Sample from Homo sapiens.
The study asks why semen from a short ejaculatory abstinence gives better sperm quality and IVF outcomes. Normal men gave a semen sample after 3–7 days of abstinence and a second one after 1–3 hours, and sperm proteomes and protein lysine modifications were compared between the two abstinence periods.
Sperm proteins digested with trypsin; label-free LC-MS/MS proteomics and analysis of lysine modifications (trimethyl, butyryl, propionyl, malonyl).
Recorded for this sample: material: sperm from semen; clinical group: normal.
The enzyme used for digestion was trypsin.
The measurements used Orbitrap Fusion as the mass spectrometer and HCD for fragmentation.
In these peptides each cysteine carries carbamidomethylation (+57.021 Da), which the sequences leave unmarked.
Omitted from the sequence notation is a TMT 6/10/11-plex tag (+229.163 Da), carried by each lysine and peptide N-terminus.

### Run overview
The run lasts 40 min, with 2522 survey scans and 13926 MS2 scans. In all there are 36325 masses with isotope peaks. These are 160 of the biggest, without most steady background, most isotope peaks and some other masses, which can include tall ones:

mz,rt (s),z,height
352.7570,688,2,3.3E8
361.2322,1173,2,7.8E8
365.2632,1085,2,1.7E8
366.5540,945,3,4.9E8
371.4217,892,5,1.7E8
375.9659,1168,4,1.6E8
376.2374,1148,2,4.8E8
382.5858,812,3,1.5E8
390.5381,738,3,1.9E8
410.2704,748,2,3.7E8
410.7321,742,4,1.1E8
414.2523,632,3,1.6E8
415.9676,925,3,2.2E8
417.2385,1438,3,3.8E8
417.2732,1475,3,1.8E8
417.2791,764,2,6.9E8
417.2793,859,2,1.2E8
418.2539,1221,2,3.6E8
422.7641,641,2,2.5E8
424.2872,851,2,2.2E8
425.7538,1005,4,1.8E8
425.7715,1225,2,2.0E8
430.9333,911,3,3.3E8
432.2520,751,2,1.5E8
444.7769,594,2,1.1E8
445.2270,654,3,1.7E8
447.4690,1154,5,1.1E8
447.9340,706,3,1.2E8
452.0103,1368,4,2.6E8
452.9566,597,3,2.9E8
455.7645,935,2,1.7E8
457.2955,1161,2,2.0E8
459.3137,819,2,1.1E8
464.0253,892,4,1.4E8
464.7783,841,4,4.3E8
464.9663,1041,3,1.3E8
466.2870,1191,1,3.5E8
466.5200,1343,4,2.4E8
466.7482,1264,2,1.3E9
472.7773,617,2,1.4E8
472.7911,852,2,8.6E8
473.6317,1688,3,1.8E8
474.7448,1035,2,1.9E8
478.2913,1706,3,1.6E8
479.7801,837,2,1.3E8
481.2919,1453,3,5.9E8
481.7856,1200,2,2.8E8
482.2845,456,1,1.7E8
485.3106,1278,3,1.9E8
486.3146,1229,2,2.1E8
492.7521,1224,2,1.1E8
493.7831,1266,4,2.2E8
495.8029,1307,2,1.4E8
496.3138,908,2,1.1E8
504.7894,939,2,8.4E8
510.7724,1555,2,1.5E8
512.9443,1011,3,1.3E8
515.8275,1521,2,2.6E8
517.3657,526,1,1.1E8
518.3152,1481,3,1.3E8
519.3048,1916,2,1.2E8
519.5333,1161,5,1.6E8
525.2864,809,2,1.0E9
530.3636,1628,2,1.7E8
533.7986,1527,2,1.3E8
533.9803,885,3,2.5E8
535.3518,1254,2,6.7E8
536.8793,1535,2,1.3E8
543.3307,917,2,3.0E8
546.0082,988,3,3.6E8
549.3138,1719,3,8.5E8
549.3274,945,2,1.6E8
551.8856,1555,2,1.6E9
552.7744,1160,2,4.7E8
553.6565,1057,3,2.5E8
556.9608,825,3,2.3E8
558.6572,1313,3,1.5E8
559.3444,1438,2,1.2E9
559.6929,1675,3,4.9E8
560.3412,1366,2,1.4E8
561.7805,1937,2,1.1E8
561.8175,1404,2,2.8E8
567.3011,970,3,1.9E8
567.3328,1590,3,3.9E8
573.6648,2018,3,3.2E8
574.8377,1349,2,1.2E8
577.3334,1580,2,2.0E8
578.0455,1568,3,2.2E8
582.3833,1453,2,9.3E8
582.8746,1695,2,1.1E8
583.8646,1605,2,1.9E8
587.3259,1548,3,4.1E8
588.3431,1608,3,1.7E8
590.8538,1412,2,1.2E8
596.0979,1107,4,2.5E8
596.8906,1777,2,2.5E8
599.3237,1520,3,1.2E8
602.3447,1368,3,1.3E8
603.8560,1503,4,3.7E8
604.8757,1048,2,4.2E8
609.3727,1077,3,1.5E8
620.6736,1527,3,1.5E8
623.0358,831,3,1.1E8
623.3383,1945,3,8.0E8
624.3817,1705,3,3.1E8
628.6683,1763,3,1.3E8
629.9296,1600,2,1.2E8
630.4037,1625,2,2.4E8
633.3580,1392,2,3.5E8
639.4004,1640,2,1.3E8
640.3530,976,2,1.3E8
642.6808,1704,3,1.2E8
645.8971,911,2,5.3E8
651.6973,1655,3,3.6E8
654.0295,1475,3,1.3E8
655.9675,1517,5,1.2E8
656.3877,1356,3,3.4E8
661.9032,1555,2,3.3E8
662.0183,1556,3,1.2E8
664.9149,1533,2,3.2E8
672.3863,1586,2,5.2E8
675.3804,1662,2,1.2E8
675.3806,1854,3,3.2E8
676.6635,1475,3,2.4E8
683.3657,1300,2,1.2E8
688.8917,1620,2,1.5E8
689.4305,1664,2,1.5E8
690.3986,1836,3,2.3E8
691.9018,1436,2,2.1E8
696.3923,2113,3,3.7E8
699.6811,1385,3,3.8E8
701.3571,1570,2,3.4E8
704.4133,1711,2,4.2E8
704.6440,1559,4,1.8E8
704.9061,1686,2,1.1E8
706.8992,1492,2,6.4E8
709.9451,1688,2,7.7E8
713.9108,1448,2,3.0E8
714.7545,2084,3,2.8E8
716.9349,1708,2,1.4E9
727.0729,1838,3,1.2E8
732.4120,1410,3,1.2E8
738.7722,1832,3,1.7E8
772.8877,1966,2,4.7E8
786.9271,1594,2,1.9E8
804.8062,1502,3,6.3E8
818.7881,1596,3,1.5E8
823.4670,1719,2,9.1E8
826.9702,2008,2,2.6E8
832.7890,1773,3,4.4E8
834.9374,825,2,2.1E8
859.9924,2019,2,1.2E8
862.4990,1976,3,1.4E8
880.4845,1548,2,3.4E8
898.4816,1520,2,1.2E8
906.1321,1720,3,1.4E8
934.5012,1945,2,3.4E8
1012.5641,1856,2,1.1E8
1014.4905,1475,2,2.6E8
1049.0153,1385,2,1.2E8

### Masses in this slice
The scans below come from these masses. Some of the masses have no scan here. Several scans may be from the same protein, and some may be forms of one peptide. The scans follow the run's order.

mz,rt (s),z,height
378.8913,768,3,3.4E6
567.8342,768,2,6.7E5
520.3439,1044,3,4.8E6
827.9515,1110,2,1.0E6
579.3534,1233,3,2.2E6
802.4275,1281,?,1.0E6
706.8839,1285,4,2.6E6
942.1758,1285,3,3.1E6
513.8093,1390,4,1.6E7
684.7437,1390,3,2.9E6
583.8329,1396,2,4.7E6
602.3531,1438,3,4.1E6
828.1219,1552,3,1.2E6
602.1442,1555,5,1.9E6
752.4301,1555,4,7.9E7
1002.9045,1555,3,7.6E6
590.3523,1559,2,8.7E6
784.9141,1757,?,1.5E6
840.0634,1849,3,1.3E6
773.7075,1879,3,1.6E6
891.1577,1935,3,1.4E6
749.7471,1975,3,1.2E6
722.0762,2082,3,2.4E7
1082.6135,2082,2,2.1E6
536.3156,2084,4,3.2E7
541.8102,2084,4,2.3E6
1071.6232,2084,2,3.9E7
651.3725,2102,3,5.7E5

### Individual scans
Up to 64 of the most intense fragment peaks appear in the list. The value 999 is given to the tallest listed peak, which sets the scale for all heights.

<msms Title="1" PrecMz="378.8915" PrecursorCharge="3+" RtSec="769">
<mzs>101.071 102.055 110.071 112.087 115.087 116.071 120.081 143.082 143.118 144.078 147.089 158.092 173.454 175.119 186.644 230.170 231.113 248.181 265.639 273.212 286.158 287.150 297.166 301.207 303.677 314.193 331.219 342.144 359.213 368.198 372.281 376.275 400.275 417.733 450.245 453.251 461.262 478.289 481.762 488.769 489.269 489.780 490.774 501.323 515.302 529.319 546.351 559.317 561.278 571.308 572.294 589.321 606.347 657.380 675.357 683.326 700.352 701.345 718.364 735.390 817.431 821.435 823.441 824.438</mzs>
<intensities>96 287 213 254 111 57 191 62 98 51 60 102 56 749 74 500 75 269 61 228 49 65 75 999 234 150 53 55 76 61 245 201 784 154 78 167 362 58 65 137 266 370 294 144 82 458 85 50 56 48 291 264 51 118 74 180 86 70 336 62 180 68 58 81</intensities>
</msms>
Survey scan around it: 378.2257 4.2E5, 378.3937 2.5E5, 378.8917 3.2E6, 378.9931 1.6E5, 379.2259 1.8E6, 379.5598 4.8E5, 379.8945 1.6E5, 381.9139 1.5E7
Leading candidate: AVEQFRR
How sure: 99%
Ion assignments: 175.12 = y1; 331.22 = y2; 478.29 = y3; 606.35 = y4; 303.68 = y4 2+; 735.39 = y5; 368.20 = y5 2+; 417.73 = y6 2+; 301.21 = b1; 400.28 = b2; 529.32 = b3; 657.38 = b4; 158.09 = y1-NH3; 314.19 = y2-NH3; 461.26 = y3-NH3; 589.32 = y4-NH3; 718.36 = y5-NH3; 817.43 = y6-NH3; 273.21 = a1; 372.28 = a2; 501.32 = a3; 561.28 = internal EQFR; 101.07 = immonium Q; 102.06 = immonium E; 112.09 = immonium R-NH3; 120.08 = immonium F; 230.17 = intact tag

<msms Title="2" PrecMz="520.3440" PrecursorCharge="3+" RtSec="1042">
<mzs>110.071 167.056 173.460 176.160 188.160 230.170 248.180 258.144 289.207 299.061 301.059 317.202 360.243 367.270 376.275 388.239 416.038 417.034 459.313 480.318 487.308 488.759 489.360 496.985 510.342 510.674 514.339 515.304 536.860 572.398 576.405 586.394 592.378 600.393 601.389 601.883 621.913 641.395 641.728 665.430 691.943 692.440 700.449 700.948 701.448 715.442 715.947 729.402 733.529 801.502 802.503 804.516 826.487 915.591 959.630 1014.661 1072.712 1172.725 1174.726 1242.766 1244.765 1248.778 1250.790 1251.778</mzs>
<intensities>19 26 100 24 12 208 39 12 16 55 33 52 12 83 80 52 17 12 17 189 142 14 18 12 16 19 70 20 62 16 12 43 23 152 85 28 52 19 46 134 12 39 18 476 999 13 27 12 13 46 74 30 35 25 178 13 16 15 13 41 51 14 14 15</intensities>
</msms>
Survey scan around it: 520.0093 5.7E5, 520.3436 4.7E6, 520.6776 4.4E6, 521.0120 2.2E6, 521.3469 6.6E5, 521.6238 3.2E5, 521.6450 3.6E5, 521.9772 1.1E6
Leading candidate: SAVIPEKK
How sure: 99%
Ion assignments: 376.28 = y1; 733.53 = y2; 367.27 = y2 2+; 959.63 = y4; 480.32 = y4 2+; 1072.71 = y5; 536.86 = y5 2+; 586.39 = y6 2+; 621.91 = y7 2+; 317.20 = b1; 388.24 = b2; 487.31 = b3; 600.39 = b4; 826.49 = b6; 592.38 = b7 2+; 289.21 = a1; 360.24 = a2; 459.31 = a3; 572.40 = a4; 514.34 = parent-H2O 3+; 230.17 = intact tag

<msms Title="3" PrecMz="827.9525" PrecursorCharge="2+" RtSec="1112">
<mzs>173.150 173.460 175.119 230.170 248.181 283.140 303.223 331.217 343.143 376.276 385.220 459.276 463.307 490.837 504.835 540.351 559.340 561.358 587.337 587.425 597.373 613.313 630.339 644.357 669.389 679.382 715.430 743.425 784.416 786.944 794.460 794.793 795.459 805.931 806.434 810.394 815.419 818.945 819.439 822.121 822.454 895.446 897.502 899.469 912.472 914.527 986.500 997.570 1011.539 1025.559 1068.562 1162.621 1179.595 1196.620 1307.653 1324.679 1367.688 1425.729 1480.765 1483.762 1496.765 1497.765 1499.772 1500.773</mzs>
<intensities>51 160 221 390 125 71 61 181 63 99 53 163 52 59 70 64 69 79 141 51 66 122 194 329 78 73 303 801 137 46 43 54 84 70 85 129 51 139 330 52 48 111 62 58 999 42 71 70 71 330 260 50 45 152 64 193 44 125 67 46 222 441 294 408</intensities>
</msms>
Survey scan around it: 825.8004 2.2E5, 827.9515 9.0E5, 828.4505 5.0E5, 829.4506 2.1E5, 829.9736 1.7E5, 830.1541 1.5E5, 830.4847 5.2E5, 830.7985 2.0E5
Leading candidate: TQQGVPGQPMNLR
How sure: 99%
Ion assignments: 175.12 = y1; 630.34 = y5; 815.42 = y7; 912.47 = y8; 1011.54 = y9; 1068.56 = y10; 1196.62 = y11; 1324.68 = y12; 331.22 = b1; 459.28 = b2; 587.34 = b3; 644.36 = b4; 743.43 = b5; 897.50 = b7; 1025.56 = b8; 1367.69 = b11; 1480.77 = b12; 385.22 = y3-NH3; 613.31 = y5-NH3; 895.45 = y8-NH3; 1179.60 = y11-NH3; 1307.65 = y12-NH3; 303.22 = a1; 559.34 = a3; 715.43 = a5; 818.95 = parent-H2O 2+; 819.44 = parent-NH3 2+; 283.14 = internal PGQ; 343.14 = internal PMN; 230.17 = intact tag

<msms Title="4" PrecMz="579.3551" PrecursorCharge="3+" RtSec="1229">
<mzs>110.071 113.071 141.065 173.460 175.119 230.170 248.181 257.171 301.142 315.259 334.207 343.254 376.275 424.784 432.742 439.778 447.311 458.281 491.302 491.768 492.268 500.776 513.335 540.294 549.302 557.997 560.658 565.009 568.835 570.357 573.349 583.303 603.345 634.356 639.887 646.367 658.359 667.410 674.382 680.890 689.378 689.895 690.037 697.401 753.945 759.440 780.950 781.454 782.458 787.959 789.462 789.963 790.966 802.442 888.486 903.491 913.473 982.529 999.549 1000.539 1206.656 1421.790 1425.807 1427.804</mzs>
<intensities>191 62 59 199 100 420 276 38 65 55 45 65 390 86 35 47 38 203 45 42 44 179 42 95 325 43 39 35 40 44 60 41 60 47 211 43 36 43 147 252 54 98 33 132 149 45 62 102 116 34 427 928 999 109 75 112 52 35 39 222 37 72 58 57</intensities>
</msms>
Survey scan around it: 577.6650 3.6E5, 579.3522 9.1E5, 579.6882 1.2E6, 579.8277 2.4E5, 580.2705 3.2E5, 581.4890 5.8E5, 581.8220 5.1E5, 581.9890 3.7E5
Leading candidate: LDSTLEKDK
How sure: 99%
Ion assignments: 376.28 = y1; 491.30 = y2; 424.78 = y3 2+; 639.89 = y7 2+; 697.40 = y8 2+; 343.25 = b1; 458.28 = b2; 646.37 = b4; 759.44 = b5; 888.49 = b6; 680.89 = b8 2+; 315.26 = a1; 573.35 = parent-H2O 3+; 230.17 = intact tag

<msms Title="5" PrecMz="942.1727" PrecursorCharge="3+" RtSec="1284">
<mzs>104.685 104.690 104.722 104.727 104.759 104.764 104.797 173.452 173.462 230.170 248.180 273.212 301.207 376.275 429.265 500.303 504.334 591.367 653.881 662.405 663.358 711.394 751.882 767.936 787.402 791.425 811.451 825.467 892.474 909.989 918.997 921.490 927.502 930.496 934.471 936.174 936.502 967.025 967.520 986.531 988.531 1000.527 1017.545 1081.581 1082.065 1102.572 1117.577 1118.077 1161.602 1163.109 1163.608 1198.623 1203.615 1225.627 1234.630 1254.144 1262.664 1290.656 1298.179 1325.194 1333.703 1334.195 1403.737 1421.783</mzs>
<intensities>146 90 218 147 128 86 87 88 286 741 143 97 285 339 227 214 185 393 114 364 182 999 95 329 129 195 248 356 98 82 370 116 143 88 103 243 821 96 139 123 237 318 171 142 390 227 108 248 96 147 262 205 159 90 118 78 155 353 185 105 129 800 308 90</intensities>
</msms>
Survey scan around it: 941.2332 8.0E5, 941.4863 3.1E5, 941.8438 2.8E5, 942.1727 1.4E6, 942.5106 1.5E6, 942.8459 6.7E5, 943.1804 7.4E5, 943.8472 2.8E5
Leading candidate: AQAYQTGKDISTNYYASQK
How sure: 99%
Ion assignments: 376.28 = y1; 504.33 = y2; 591.37 = y3; 662.41 = y4; 825.47 = y5; 988.53 = y6; 1102.57 = y7; 1203.62 = y8; 1290.66 = y9; 1403.74 = y10; 967.03 = y13 2+; 1017.55 = y14 2+; 1081.58 = y15 2+; 1163.11 = y16 2+; 1198.62 = y17 2+; 1262.66 = y18 2+; 301.21 = b1; 429.27 = b2; 500.30 = b3; 791.43 = b5; 892.47 = b6; 653.88 = b8 2+; 1421.78 = b9; 711.39 = b9 2+; 767.94 = b10 2+; 811.45 = b11 2+; 919.00 = b13 2+; 1000.53 = b14 2+; 1082.07 = b15 2+; 1117.58 = b16 2+; 1254.14 = y18-NH3 2+; 909.99 = b13-H2O 2+; 273.21 = a1; 936.17 = parent-H2O 3+; 936.50 = parent-NH3 3+; 230.17 = intact tag; 967.52 = y13 2+ isotope; 1118.08 = b16 2+ isotope; 1163.61 = y16 2+ isotope

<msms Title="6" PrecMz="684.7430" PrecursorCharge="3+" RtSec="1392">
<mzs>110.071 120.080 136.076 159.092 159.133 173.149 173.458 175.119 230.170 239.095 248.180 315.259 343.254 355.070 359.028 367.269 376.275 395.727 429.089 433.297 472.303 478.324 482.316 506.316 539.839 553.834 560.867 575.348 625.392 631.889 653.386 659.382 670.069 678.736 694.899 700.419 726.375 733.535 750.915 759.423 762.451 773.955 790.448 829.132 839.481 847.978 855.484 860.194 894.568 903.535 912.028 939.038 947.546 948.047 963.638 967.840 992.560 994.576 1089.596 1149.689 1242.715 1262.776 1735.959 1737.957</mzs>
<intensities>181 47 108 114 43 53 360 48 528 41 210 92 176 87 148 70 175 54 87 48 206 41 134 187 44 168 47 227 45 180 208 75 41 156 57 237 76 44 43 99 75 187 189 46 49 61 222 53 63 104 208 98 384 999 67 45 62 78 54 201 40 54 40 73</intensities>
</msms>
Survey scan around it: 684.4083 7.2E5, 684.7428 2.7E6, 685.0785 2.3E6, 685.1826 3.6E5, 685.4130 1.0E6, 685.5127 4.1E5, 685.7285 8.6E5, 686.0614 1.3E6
Leading candidate: LYFHIGETEKK
How sure: 99%
Ion assignments: 376.28 = y1; 733.54 = y2; 367.27 = y2 2+; 482.32 = y4 2+; 1149.69 = y6; 575.35 = y6 2+; 1262.78 = y7; 631.89 = y7 2+; 700.42 = y8 2+; 773.96 = y9 2+; 855.48 = y10 2+; 343.25 = b1; 506.32 = b2; 653.39 = b3; 790.45 = b4; 395.73 = b4 2+; 903.54 = b5; 1089.60 = b7; 315.26 = a1; 478.32 = a2; 625.39 = a3; 762.45 = a4; 678.74 = parent-H2O 3+; 110.07 = immonium H; 120.08 = immonium F; 136.08 = immonium Y; 230.17 = intact tag

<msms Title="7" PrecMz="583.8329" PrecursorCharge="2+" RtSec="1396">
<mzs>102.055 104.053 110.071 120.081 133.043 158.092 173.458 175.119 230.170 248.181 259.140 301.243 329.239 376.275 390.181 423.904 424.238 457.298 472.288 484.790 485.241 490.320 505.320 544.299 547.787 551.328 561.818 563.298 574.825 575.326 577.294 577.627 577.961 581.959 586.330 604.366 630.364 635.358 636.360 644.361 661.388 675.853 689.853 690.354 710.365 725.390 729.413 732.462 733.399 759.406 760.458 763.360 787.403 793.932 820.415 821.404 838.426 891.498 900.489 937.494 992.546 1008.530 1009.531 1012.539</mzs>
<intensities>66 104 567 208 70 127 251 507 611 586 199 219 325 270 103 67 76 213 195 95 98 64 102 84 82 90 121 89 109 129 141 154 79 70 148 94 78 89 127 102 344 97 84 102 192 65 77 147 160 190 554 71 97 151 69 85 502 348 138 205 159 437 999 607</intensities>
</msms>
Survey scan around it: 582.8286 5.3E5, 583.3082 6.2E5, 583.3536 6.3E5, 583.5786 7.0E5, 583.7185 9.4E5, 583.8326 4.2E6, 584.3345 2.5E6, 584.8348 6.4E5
Leading candidate: VQFGVMTR
How sure: 99%
Ion assignments: 175.12 = y1; 563.30 = y5; 710.37 = y6; 838.43 = y7; 329.24 = b1; 457.30 = b2; 604.37 = b3; 661.39 = b4; 760.46 = b5; 891.50 = b6; 992.55 = b7; 158.09 = y1-NH3; 259.14 = y2-NH3; 390.18 = y3-NH3; 820.42 = y7-H2O; 821.40 = y7-NH3; 644.36 = b4-NH3; 301.24 = a1; 732.46 = a5; 574.83 = parent-H2O 2+; 104.05 = immonium M; 120.08 = immonium F; 230.17 = intact tag; 575.33 = parent-H2O 2+ isotope

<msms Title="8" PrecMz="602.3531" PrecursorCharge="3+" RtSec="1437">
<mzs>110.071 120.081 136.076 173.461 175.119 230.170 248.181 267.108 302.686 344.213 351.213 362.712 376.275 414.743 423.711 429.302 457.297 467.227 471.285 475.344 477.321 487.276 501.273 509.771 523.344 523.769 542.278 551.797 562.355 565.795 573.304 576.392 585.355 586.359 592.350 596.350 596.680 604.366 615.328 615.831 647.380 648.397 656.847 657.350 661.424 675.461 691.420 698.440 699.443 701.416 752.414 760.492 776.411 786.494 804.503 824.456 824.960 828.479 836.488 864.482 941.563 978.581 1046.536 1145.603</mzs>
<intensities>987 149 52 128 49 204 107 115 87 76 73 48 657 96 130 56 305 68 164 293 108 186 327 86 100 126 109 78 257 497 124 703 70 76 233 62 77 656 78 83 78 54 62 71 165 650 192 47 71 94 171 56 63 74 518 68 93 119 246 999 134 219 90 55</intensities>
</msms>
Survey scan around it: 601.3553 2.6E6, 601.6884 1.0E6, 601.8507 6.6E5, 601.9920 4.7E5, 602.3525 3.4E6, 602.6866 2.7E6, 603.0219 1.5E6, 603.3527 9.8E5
Leading candidate: NIFPYHEVTVK
How sure: 99%
Ion assignments: 376.28 = y1; 475.34 = y2; 576.39 = y3; 675.46 = y4; 804.50 = y5; 941.56 = y6; 471.29 = y6 2+; 344.21 = b1; 457.30 = b2; 604.37 = b3; 701.42 = b4; 864.48 = b5; 501.27 = b6 2+; 565.80 = b7 2+; 615.33 = b8 2+; 786.49 = y5-H2O; 586.36 = b3-H2O; 656.85 = b9-H2O 2+; 429.30 = a2; 836.49 = a5; 596.35 = parent-H2O 3+; 596.68 = parent-NH3 3+; 267.11 = internal HE; 467.23 = internal HEVT; 110.07 = immonium H; 120.08 = immonium F; 136.08 = immonium Y; 230.17 = intact tag; 615.83 = b8 2+ isotope; 657.35 = b9-H2O 2+ isotope
Probable co-eluting peptide: RTEDDSLVVWK, charge 3, m/z 602.68; its peaks: 562.36 = y2; 661.42 = y3; 760.49 = y4; 1046.54 = b7; 1145.60 = b8

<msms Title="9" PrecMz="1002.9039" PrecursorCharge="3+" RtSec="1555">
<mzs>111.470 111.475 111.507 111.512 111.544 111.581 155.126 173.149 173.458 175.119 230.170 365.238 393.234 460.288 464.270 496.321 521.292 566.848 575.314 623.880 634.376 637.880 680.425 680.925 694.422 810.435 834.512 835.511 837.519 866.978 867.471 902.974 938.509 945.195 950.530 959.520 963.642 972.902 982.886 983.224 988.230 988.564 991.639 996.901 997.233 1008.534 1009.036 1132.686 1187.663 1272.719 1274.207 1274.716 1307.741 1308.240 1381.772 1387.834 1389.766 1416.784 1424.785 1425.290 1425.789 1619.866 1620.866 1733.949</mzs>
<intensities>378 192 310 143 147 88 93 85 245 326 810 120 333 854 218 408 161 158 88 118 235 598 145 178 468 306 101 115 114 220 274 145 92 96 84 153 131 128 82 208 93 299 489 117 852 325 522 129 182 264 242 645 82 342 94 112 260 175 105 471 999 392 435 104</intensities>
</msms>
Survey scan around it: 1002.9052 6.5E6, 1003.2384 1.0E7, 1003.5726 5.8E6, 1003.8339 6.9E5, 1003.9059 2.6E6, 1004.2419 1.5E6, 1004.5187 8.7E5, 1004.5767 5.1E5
Leading candidate: YAGLKPGELPTCESLKDTIAR
How sure: 99%
Ion assignments: 175.12 = y1; 460.29 = y4; 575.31 = y5; 1132.69 = y8; 566.85 = y8 2+; 1619.87 = y12; 810.44 = y12 2+; 866.98 = y13 2+; 1008.53 = y16 2+; 1307.74 = y20 2+; 393.23 = b1; 464.27 = b2; 521.29 = b3; 634.38 = b4; 991.64 = b5; 496.32 = b5 2+; 637.88 = b8 2+; 1387.83 = b9; 694.42 = b9 2+; 1274.21 = b17 2+; 1416.78 = b20 2+; 365.24 = a1; 963.64 = a5; 996.90 = parent-H2O 3+; 997.23 = parent-NH3 3+; 230.17 = intact tag; 1009.04 = y16 2+ isotope; 1274.72 = b17 2+ isotope; 1620.87 = y12 isotope

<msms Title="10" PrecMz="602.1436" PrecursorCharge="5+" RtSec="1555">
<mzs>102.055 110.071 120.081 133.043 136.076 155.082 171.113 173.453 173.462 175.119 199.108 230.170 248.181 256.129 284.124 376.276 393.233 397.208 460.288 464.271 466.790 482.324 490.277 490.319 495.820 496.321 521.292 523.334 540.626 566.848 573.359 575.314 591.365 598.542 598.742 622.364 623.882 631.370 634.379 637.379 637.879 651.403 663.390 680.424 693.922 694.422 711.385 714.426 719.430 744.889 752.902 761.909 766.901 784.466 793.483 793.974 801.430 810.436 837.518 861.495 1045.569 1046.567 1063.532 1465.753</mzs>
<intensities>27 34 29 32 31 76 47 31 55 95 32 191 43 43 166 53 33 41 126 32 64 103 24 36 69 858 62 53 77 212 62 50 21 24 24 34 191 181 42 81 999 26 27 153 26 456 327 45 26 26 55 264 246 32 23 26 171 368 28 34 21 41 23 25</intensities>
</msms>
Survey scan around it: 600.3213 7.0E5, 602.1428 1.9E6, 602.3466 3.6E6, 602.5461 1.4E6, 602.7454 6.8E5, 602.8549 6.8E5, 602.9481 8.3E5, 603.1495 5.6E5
The same neutral mass as scan 9, at another charge and at about the same time. Shared peaks include that scan's b5 2+, b8 2+, b9 2+, y1, y4, y5, y8 2+ and y12 2+.
Leading candidate: YAGLKPGELPTCESLKDTIAR
How sure: 99%
Ion assignments: 175.12 = y1; 460.29 = y4; 575.31 = y5; 466.79 = y6 2+; 523.33 = y7 2+; 566.85 = y8 2+; 631.37 = y9 2+; 711.39 = y10 2+; 761.91 = y11 2+; 810.44 = y12 2+; 540.63 = y12 3+; 393.23 = b1; 464.27 = b2; 521.29 = b3; 634.38 = b4; 496.32 = b5 2+; 573.36 = b7 2+; 637.88 = b8 2+; 694.42 = b9 2+; 622.36 = y9-H2O 2+; 752.90 = y11-H2O 2+; 801.43 = y12-H2O 2+; 784.47 = b11-H2O 2+; 598.54 = parent-H2O 5+; 598.74 = parent-NH3 5+; 155.08 = internal PG; 171.11 = internal GL; 199.11 = internal PT; 284.12 = internal PGE; 397.21 = internal PGEL; 102.06 = immonium E; 133.04 = immonium C(cam); 136.08 = immonium Y; 230.17 = intact tag

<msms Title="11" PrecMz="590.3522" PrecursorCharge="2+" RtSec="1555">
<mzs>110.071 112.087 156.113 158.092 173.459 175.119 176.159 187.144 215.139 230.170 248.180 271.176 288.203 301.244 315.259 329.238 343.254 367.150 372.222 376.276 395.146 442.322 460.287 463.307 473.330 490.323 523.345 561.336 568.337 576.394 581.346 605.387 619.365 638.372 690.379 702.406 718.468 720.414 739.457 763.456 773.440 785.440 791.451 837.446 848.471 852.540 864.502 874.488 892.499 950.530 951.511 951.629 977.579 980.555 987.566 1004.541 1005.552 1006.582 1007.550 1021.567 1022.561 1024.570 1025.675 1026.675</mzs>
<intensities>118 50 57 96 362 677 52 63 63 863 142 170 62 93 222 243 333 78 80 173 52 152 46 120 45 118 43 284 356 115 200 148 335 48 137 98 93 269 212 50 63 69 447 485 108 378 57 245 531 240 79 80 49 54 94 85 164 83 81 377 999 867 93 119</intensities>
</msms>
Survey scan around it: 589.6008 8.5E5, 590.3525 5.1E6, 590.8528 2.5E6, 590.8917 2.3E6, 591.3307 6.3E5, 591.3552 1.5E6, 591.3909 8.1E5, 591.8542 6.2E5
Leading candidate: LFETATLR
How sure: 99%
Ion assignments: 175.12 = y1; 288.20 = y2; 460.29 = y4; 561.34 = y5; 690.38 = y6; 837.45 = y7; 343.25 = b1; 490.32 = b2; 619.37 = b3; 720.41 = b4; 791.45 = b5; 892.50 = b6; 158.09 = y1-NH3; 271.18 = y2-NH3; 372.22 = y3-NH3; 702.41 = b4-H2O; 773.44 = b5-H2O; 874.49 = b6-H2O; 987.57 = b7-H2O; 315.26 = a1; 763.46 = a5; 864.50 = a6; 581.35 = parent-H2O 2+; 112.09 = immonium R-NH3; 230.17 = intact tag

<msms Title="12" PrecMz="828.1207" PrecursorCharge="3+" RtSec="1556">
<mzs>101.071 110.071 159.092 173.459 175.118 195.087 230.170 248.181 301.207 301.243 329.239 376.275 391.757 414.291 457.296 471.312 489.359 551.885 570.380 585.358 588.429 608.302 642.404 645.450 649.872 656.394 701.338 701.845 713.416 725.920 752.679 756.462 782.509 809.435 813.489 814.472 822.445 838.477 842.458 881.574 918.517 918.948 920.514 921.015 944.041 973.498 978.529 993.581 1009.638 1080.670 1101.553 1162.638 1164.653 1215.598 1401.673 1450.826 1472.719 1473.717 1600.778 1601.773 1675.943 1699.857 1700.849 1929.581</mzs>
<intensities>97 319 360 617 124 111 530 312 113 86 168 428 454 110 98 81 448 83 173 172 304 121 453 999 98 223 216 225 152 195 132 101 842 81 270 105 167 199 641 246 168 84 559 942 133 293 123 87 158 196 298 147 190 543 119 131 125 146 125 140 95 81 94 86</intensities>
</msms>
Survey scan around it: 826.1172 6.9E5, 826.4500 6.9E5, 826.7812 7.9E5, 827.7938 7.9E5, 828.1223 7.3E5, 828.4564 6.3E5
Leading candidate: VQQAGEMQNWAQVHGVLK via the M+1 peak
How sure: 90%
Ion assignments: 376.28 = y1; 489.36 = y2; 588.43 = y3; 645.45 = y4; 782.51 = y5; 391.76 = y5 2+; 881.57 = y6; 1009.64 = y7; 1080.67 = y8; 329.24 = b1; 457.30 = b2; 585.36 = b3; 656.39 = b4; 713.42 = b5; 842.46 = b6; 973.50 = b7; 1101.55 = b8; 1215.60 = b9; 1401.67 = b10; 1472.72 = b11; 1600.78 = b12; 1699.86 = b13; 918.95 = b14 2+; 301.24 = a1; 195.09 = internal HG; 101.07 = immonium Q; 110.07 = immonium H; 159.09 = immonium W; 230.17 = intact tag; 1473.72 = b11 isotope; 1601.77 = b12 isotope; 1700.85 = b13 isotope

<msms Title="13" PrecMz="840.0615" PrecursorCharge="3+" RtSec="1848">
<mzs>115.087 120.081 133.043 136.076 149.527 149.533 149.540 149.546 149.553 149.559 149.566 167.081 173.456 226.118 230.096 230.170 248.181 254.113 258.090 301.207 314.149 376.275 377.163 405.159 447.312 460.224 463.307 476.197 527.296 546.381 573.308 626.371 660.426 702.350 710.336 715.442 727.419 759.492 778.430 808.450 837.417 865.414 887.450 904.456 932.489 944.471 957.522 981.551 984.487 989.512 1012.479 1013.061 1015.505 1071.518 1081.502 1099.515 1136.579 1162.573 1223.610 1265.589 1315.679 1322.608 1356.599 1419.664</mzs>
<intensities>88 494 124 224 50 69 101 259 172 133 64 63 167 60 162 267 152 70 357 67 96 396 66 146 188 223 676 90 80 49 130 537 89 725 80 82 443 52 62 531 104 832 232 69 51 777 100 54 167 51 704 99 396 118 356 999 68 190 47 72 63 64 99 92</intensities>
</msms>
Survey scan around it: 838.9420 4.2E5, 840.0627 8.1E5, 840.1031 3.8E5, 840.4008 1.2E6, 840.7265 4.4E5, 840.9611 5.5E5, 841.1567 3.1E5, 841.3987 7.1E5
Leading candidate: DDIEYFSPCFAGCTYSK
How sure: 99%
Ion assignments: 376.28 = y1; 463.31 = y2; 626.37 = y3; 727.42 = y4; 887.45 = y5; 944.47 = y6; 1015.51 = y7; 1162.57 = y8; 1322.61 = y9; 1419.66 = y10; 710.34 = y10 2+; 460.22 = b2; 573.31 = b3; 702.35 = b4; 865.41 = b5; 1012.48 = b6; 1099.52 = b7; 1356.60 = b9; 1081.50 = b7-H2O; 837.42 = a5; 984.49 = a6; 1071.52 = a7; 230.10 = internal PC-CO; 258.09 = internal PC; 405.16 = internal PCF; 476.20 = internal PCFA; 120.08 = immonium F; 133.04 = immonium C(cam); 136.08 = immonium Y; 230.17 = intact tag
Probable co-eluting peptide: VCLIGCGFSTGYGSAVNVAK, charge 3, m/z 840.11; its peaks: 447.31 = y2; 546.38 = y3; 660.43 = y4; 715.44 = b4; 759.49 = y5; 932.49 = b6; 989.51 = b7; 1136.58 = b8; 1223.61 = b9

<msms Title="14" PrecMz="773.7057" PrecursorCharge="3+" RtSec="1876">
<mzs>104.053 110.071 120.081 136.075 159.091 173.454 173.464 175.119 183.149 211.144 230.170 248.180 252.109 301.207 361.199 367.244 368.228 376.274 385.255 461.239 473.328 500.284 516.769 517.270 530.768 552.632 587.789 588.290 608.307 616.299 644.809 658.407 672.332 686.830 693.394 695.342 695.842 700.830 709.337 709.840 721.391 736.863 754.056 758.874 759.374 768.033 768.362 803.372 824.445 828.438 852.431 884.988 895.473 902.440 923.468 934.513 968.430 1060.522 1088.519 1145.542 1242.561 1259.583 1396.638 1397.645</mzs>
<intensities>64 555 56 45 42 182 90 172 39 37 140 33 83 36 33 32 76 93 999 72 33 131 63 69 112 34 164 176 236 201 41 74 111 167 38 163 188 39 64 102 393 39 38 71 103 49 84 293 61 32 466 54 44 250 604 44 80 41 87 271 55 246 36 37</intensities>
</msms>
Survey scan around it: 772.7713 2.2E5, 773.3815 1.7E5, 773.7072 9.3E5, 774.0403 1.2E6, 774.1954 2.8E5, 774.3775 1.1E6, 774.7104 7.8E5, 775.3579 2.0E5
Leading candidate: ACFLMAHNGWVMGDDPLR
How sure: 99%
Ion assignments: 175.12 = y1; 385.26 = y3; 500.28 = y4; 672.33 = y6; 803.37 = y7; 902.44 = y8; 1088.52 = y9; 1145.54 = y10; 1259.58 = y11; 1396.64 = y12; 301.21 = b1; 461.24 = b2; 608.31 = b3; 721.39 = b4; 852.43 = b5; 923.47 = b6; 1060.52 = b7; 530.77 = b7 2+; 587.79 = b8 2+; 616.30 = b9 2+; 709.34 = b10 2+; 758.87 = b11 2+; 367.24 = y3-H2O; 368.23 = y3-NH3; 1242.56 = y11-NH3; 700.83 = b10-NH3 2+; 693.39 = a4; 895.47 = a6; 768.03 = parent-NH3 3+; 183.15 = internal PL-CO; 211.14 = internal PL; 252.11 = internal HN; 104.05 = immonium M; 110.07 = immonium H; 120.08 = immonium F; 159.09 = immonium W; 230.17 = intact tag; 588.29 = b8 2+ isotope; 709.84 = b10 2+ isotope; 759.37 = b11 2+ isotope; 768.36 = parent-NH3 3+ isotope; 1397.65 = y12 isotope

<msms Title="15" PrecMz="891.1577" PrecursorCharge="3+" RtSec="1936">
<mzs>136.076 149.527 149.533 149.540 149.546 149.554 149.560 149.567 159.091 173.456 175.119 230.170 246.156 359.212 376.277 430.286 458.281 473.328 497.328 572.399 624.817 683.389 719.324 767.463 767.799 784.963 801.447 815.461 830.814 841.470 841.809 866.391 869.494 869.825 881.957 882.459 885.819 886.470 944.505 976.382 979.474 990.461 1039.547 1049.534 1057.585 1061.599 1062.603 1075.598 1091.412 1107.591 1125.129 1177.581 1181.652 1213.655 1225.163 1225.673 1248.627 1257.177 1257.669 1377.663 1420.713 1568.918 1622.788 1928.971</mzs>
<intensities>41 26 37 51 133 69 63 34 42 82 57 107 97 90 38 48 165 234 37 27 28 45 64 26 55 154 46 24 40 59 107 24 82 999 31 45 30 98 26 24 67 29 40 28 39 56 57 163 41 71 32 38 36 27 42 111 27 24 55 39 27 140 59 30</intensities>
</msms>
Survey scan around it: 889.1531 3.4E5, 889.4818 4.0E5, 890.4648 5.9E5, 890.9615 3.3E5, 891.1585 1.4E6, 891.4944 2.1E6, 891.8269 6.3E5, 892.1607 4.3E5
Leading candidate: EVPQM[Oxidation]CIPGKIEEVVLEAR
How sure: 99%
Ion assignments: 175.12 = y1; 246.16 = y2; 815.46 = y7; 944.51 = y8; 1057.59 = y9; 1568.92 = y12; 784.96 = y12 2+; 1107.59 = y17 2+; 359.21 = b1; 458.28 = b2; 683.39 = b4; 990.46 = b6; 1213.66 = b17 2+; 1075.60 = y17-CH4SO 2+; 1039.55 = b7-CH4SO; 430.29 = a2; 869.83 = parent-CH4SO 3+; 230.17 = intact tag
Probable co-eluting peptide: MENDFLPSLELSR, charge 2, m/z 890.46; its peaks: 719.32 = b4; 801.45 = y7; 866.39 = b5; 979.47 = b6; 1061.60 = y9

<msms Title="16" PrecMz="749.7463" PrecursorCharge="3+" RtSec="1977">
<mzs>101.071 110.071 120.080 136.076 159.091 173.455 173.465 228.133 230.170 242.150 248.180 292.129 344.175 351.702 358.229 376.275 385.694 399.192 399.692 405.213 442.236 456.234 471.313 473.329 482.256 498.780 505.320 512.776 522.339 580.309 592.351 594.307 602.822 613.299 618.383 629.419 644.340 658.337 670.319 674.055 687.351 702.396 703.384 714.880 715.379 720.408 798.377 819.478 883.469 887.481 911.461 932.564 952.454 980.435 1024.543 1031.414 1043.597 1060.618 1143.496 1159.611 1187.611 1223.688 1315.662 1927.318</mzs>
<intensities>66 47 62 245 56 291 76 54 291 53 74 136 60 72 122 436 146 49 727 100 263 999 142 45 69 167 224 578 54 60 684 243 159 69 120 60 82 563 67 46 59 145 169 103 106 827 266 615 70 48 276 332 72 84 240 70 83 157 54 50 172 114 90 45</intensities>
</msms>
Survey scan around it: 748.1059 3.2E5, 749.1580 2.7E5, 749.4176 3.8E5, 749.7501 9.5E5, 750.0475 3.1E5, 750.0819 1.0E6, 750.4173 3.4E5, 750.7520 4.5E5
Leading candidate: DHMGQLLYQLVQSEK
How sure: 99%
Ion assignments: 376.28 = y1; 505.32 = y2; 592.35 = y3; 720.41 = y4; 819.48 = y5; 932.56 = y6; 1060.62 = y7; 1223.69 = y8; 482.26 = b2; 613.30 = b3; 670.32 = b4; 798.38 = b5; 399.69 = b5 2+; 911.46 = b6; 456.23 = b6 2+; 1024.54 = b7; 512.78 = b7 2+; 1187.61 = b8; 594.31 = b8 2+; 1315.66 = b9; 658.34 = b9 2+; 714.88 = b10 2+; 702.40 = y4-H2O; 703.38 = y4-NH3; 351.70 = y4-H2O 2+; 1043.60 = y7-NH3; 883.47 = a6; 1159.61 = a8; 228.13 = internal VQ; 242.15 = internal QL; 292.13 = internal YQ; 405.21 = internal LYQ; 101.07 = immonium Q; 110.07 = immonium H; 136.08 = immonium Y; 230.17 = intact tag; 715.38 = b10 2+ isotope

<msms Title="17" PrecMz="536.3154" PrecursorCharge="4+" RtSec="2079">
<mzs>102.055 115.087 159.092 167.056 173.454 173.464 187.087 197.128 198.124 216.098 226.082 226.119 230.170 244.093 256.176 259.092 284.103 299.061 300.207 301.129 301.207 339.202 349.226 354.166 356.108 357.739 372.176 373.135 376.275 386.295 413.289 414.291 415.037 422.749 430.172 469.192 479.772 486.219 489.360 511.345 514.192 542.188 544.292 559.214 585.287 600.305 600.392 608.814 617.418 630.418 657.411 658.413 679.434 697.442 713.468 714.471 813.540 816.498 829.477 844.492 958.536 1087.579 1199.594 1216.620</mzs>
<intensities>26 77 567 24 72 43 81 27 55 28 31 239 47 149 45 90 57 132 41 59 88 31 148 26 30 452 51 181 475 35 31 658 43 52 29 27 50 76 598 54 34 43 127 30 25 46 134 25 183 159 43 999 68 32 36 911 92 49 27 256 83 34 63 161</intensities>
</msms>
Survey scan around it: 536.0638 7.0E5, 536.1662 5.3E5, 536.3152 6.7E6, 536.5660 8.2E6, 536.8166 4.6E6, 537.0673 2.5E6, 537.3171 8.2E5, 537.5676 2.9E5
Leading candidate: ALPFWNEEIVPQIK
How sure: 99%
Ion assignments: 376.28 = y1; 489.36 = y2; 617.42 = y3; 714.47 = y4; 357.74 = y4 2+; 813.54 = y5; 301.21 = b1; 414.29 = b2; 511.35 = b3; 658.41 = b4; 844.49 = b5; 958.54 = b6; 1087.58 = b7; 1216.62 = b8; 600.39 = y3-NH3; 697.44 = y4-NH3; 349.23 = y4-NH3 2+; 1199.59 = b8-NH3; 386.30 = a2; 630.42 = a4; 816.50 = a5; 197.13 = internal VP; 198.12 = internal PQ-CO; 216.10 = internal NE-CO; 226.08 = internal NE-H2O; 226.12 = internal PQ; 244.09 = internal NE; 259.09 = internal EE; 301.13 = internal WN; 339.20 = internal PQI; 354.17 = internal EEI-H2O; 372.18 = internal EEI; 373.14 = internal NEE; 430.17 = internal WNE; 486.22 = internal NEEI; 544.29 = internal LPFW; 559.21 = internal WNEE; 102.06 = immonium E; 159.09 = immonium W; 230.17 = intact tag

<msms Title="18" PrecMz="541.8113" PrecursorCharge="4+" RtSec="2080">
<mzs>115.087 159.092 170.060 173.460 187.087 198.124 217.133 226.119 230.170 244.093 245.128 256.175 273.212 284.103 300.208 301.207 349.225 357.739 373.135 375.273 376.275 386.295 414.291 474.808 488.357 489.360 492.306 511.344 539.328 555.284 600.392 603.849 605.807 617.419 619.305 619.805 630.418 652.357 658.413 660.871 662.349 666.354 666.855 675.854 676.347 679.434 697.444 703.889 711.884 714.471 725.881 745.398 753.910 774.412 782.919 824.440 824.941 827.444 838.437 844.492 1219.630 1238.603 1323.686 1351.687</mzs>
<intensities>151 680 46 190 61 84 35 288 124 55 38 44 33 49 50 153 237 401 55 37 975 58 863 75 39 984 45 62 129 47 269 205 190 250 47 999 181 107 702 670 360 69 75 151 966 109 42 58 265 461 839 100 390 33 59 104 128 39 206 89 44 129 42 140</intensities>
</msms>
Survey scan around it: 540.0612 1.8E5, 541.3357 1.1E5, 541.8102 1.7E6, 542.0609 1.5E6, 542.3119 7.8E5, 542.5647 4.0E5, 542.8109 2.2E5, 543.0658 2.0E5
Relative to scan 17, the neutral mass is about 21.98 Da heavier. Shared peaks include that scan's b3, b4, b5, y1, y2, y3, y4 and y4 2+. Moved by the same mass: that scan's b8 to 1238.60.
Leading candidate: ALPFWNEEIVPQIK + a sodium ion in place of a proton (+21.982 Da) (site open)
How sure: 90%
Ion assignments: 376.28 = y1; 489.36 = y2; 617.42 = y3; 714.47 = y4; 357.74 = y4 2+; 539.33 = y7 2+; 603.85 = y8 2+; 660.87 = y9 2+; 753.91 = y10 2+; 827.44 = y11 2+; 301.21 = b1; 414.29 = b2; 511.34 = b3; 658.41 = b4; 844.49 = b5; 1238.60 = b8; 1351.69 = b9; 600.39 = y3-NH3; 697.44 = y4-NH3; 349.23 = y4-NH3 2+; 652.36 = y9-NH3 2+; 745.40 = y10-NH3 2+; 273.21 = a1; 386.30 = a2; 630.42 = a4; 1323.69 = a9; 198.12 = internal PQ-CO; 217.13 = internal PF-CO; 226.12 = internal PQ; 244.09 = internal NE; 245.13 = internal PF; 159.09 = immonium W; 230.17 = intact tag

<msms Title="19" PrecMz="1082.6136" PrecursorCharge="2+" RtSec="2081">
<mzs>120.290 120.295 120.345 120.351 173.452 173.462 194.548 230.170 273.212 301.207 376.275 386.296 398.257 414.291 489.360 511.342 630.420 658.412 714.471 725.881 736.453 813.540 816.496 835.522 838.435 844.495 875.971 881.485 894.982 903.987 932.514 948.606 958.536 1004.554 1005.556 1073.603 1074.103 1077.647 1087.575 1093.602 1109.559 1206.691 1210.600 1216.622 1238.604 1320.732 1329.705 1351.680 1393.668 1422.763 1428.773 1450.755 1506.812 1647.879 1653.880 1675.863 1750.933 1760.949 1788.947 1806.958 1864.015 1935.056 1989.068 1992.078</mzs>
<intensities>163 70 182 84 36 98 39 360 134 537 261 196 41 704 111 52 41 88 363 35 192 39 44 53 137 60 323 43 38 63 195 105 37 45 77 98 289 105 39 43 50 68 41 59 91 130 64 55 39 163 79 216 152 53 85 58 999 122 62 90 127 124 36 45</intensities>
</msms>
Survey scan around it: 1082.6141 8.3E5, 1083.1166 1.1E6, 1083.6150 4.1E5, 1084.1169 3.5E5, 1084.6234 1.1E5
The same neutral mass as scan 18, at another charge and at about the same time. Recurring here: that scan's b3, b4, b5, b8, b9, y1, y2 and y4.
Leading candidate: ALPFWNEEIVPQIK and a sodium ion in place of a proton (+21.982 Da), position not fixed by the fragments
How sure: 90%
Ion assignments: 376.28 = y1; 489.36 = y2; 714.47 = y4; 813.54 = y5; 1077.65 = y7; 1206.69 = y8; 1320.73 = y9; 1506.81 = y10; 1653.88 = y11; 1750.93 = y12; 875.97 = y12 2+; 1864.02 = y13; 932.51 = y13 2+; 301.21 = b1; 414.29 = b2; 511.34 = b3; 658.41 = b4; 844.50 = b5; 958.54 = b6; 1087.58 = b7; 1238.60 = b8; 1351.68 = b9; 1450.76 = b10; 1675.86 = b12; 1788.95 = b13; 273.21 = a1; 386.30 = a2; 630.42 = a4; 816.50 = a5; 1210.60 = a8; 1422.76 = a10; 1647.88 = a12; 1760.95 = a13; 1073.60 = parent-H2O 2+; 1074.10 = parent-NH3 2+; 230.17 = intact tag

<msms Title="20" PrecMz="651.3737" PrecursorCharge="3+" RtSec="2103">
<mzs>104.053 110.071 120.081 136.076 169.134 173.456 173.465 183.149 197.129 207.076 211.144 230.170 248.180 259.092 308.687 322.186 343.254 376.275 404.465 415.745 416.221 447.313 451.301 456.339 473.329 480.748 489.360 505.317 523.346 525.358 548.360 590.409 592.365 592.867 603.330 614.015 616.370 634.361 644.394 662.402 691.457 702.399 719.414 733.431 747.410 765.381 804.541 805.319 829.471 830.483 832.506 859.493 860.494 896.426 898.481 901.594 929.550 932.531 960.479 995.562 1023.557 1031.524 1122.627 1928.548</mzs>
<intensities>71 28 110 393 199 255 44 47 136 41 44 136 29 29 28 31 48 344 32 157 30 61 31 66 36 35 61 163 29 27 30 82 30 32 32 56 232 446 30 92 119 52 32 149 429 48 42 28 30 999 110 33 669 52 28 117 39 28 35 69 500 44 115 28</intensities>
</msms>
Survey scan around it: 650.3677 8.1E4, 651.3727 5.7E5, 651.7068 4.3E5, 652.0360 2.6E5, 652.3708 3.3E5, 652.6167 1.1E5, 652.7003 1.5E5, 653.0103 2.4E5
Leading candidate: ILCMLYVPVEEK
How sure: 99%
Ion assignments: 376.28 = y1; 505.32 = y2; 634.36 = y3; 733.43 = y4; 830.48 = y5; 415.75 = y5 2+; 929.55 = y6; 343.25 = b1; 456.34 = b2; 616.37 = b3; 747.41 = b4; 860.49 = b5; 1023.56 = b6; 1122.63 = b7; 719.41 = a4; 995.56 = a6; 169.13 = internal VP-CO; 197.13 = internal VP; 259.09 = internal EE; 104.05 = immonium M; 136.08 = immonium Y; 230.17 = intact tag

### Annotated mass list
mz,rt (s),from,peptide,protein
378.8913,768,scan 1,AVEQFRR,AGL
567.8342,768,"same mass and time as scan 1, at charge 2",AVEQFRR,AGL
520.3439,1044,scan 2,SAVIPEKK,STAMBP
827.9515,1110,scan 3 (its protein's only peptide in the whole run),TQQGVPGQPMNLR,PTPRS (rests on one peptide)
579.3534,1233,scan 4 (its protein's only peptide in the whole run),LDSTLEKDK,AFG3L2 (rests on one peptide)
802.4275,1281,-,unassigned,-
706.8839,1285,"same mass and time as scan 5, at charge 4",AQAYQTGKDISTNYYASQK,HSP90B1
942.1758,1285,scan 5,AQAYQTGKDISTNYYASQK,HSP90B1
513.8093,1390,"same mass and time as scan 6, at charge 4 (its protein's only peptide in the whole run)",LYFHIGETEKK,TMED9 (rests on one peptide)
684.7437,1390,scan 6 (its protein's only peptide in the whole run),LYFHIGETEKK,TMED9 (rests on one peptide)
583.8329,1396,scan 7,VQFGVMTR,HGS
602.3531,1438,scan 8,NIFPYHEVTVK,AGL
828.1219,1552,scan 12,VQQAGEMQNWAQVHGVLK via the M+1 peak,RTKN
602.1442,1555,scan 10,YAGLKPGELPTCESLKDTIAR,PGAM2
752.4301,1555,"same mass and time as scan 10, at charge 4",YAGLKPGELPTCESLKDTIAR,PGAM2
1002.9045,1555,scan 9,YAGLKPGELPTCESLKDTIAR,PGAM2
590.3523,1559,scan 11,LFETATLR,HSP90B1
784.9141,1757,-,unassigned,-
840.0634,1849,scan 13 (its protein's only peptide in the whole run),DDIEYFSPCFAGCTYSK,SLCO6A1 (rests on one peptide)
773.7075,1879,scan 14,ACFLMAHNGWVMGDDPLR,AGL
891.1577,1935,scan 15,EVPQM[Oxidation]CIPGKIEEVVLEAR,AGL
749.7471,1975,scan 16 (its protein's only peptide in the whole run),DHMGQLLYQLVQSEK,EIF4G3 (rests on one peptide)
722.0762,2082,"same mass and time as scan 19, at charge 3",ALPFWNEEIVPQIK with a sodium ion in place of a proton (+21.982 Da); the site is not settled,PGAM2 (or a close relative)
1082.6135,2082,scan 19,"ALPFWNEEIVPQIK plus a sodium ion in place of a proton (+21.982 Da), site not determined",PGAM2 (or a close relative)
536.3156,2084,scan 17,ALPFWNEEIVPQIK,PGAM2 (or a close relative)
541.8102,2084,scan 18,ALPFWNEEIVPQIK with a sodium ion in place of a proton (+21.982 Da) (unlocalised),PGAM2 (or a close relative)
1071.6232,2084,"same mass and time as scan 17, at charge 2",ALPFWNEEIVPQIK,PGAM2 (or a close relative)
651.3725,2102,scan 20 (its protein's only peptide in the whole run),ILCMLYVPVEEK,ARHGEF10 (rests on one peptide)

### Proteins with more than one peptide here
- Scans 1, 8, 14 and 15: 4 peptides of Glycogen debranching enzyme (AGL, P35573). These scans cover residues 309-315, 452-469, 762-780 and 1304-1314 of its 1532 residues.
- Scans 5 and 11: 2 peptides of Endoplasmin (HSP90B1, P14625). These scans cover residues 664-682 and 717-724 of its 803 residues.
- Scans 9, 10, 17, 18 and 19: 2 peptides of Phosphoglycerate mutase 2 (PGAM2, P15259). These scans cover residues 142-176 of its 253 residues. 1 of the peptides could also come from a close relative.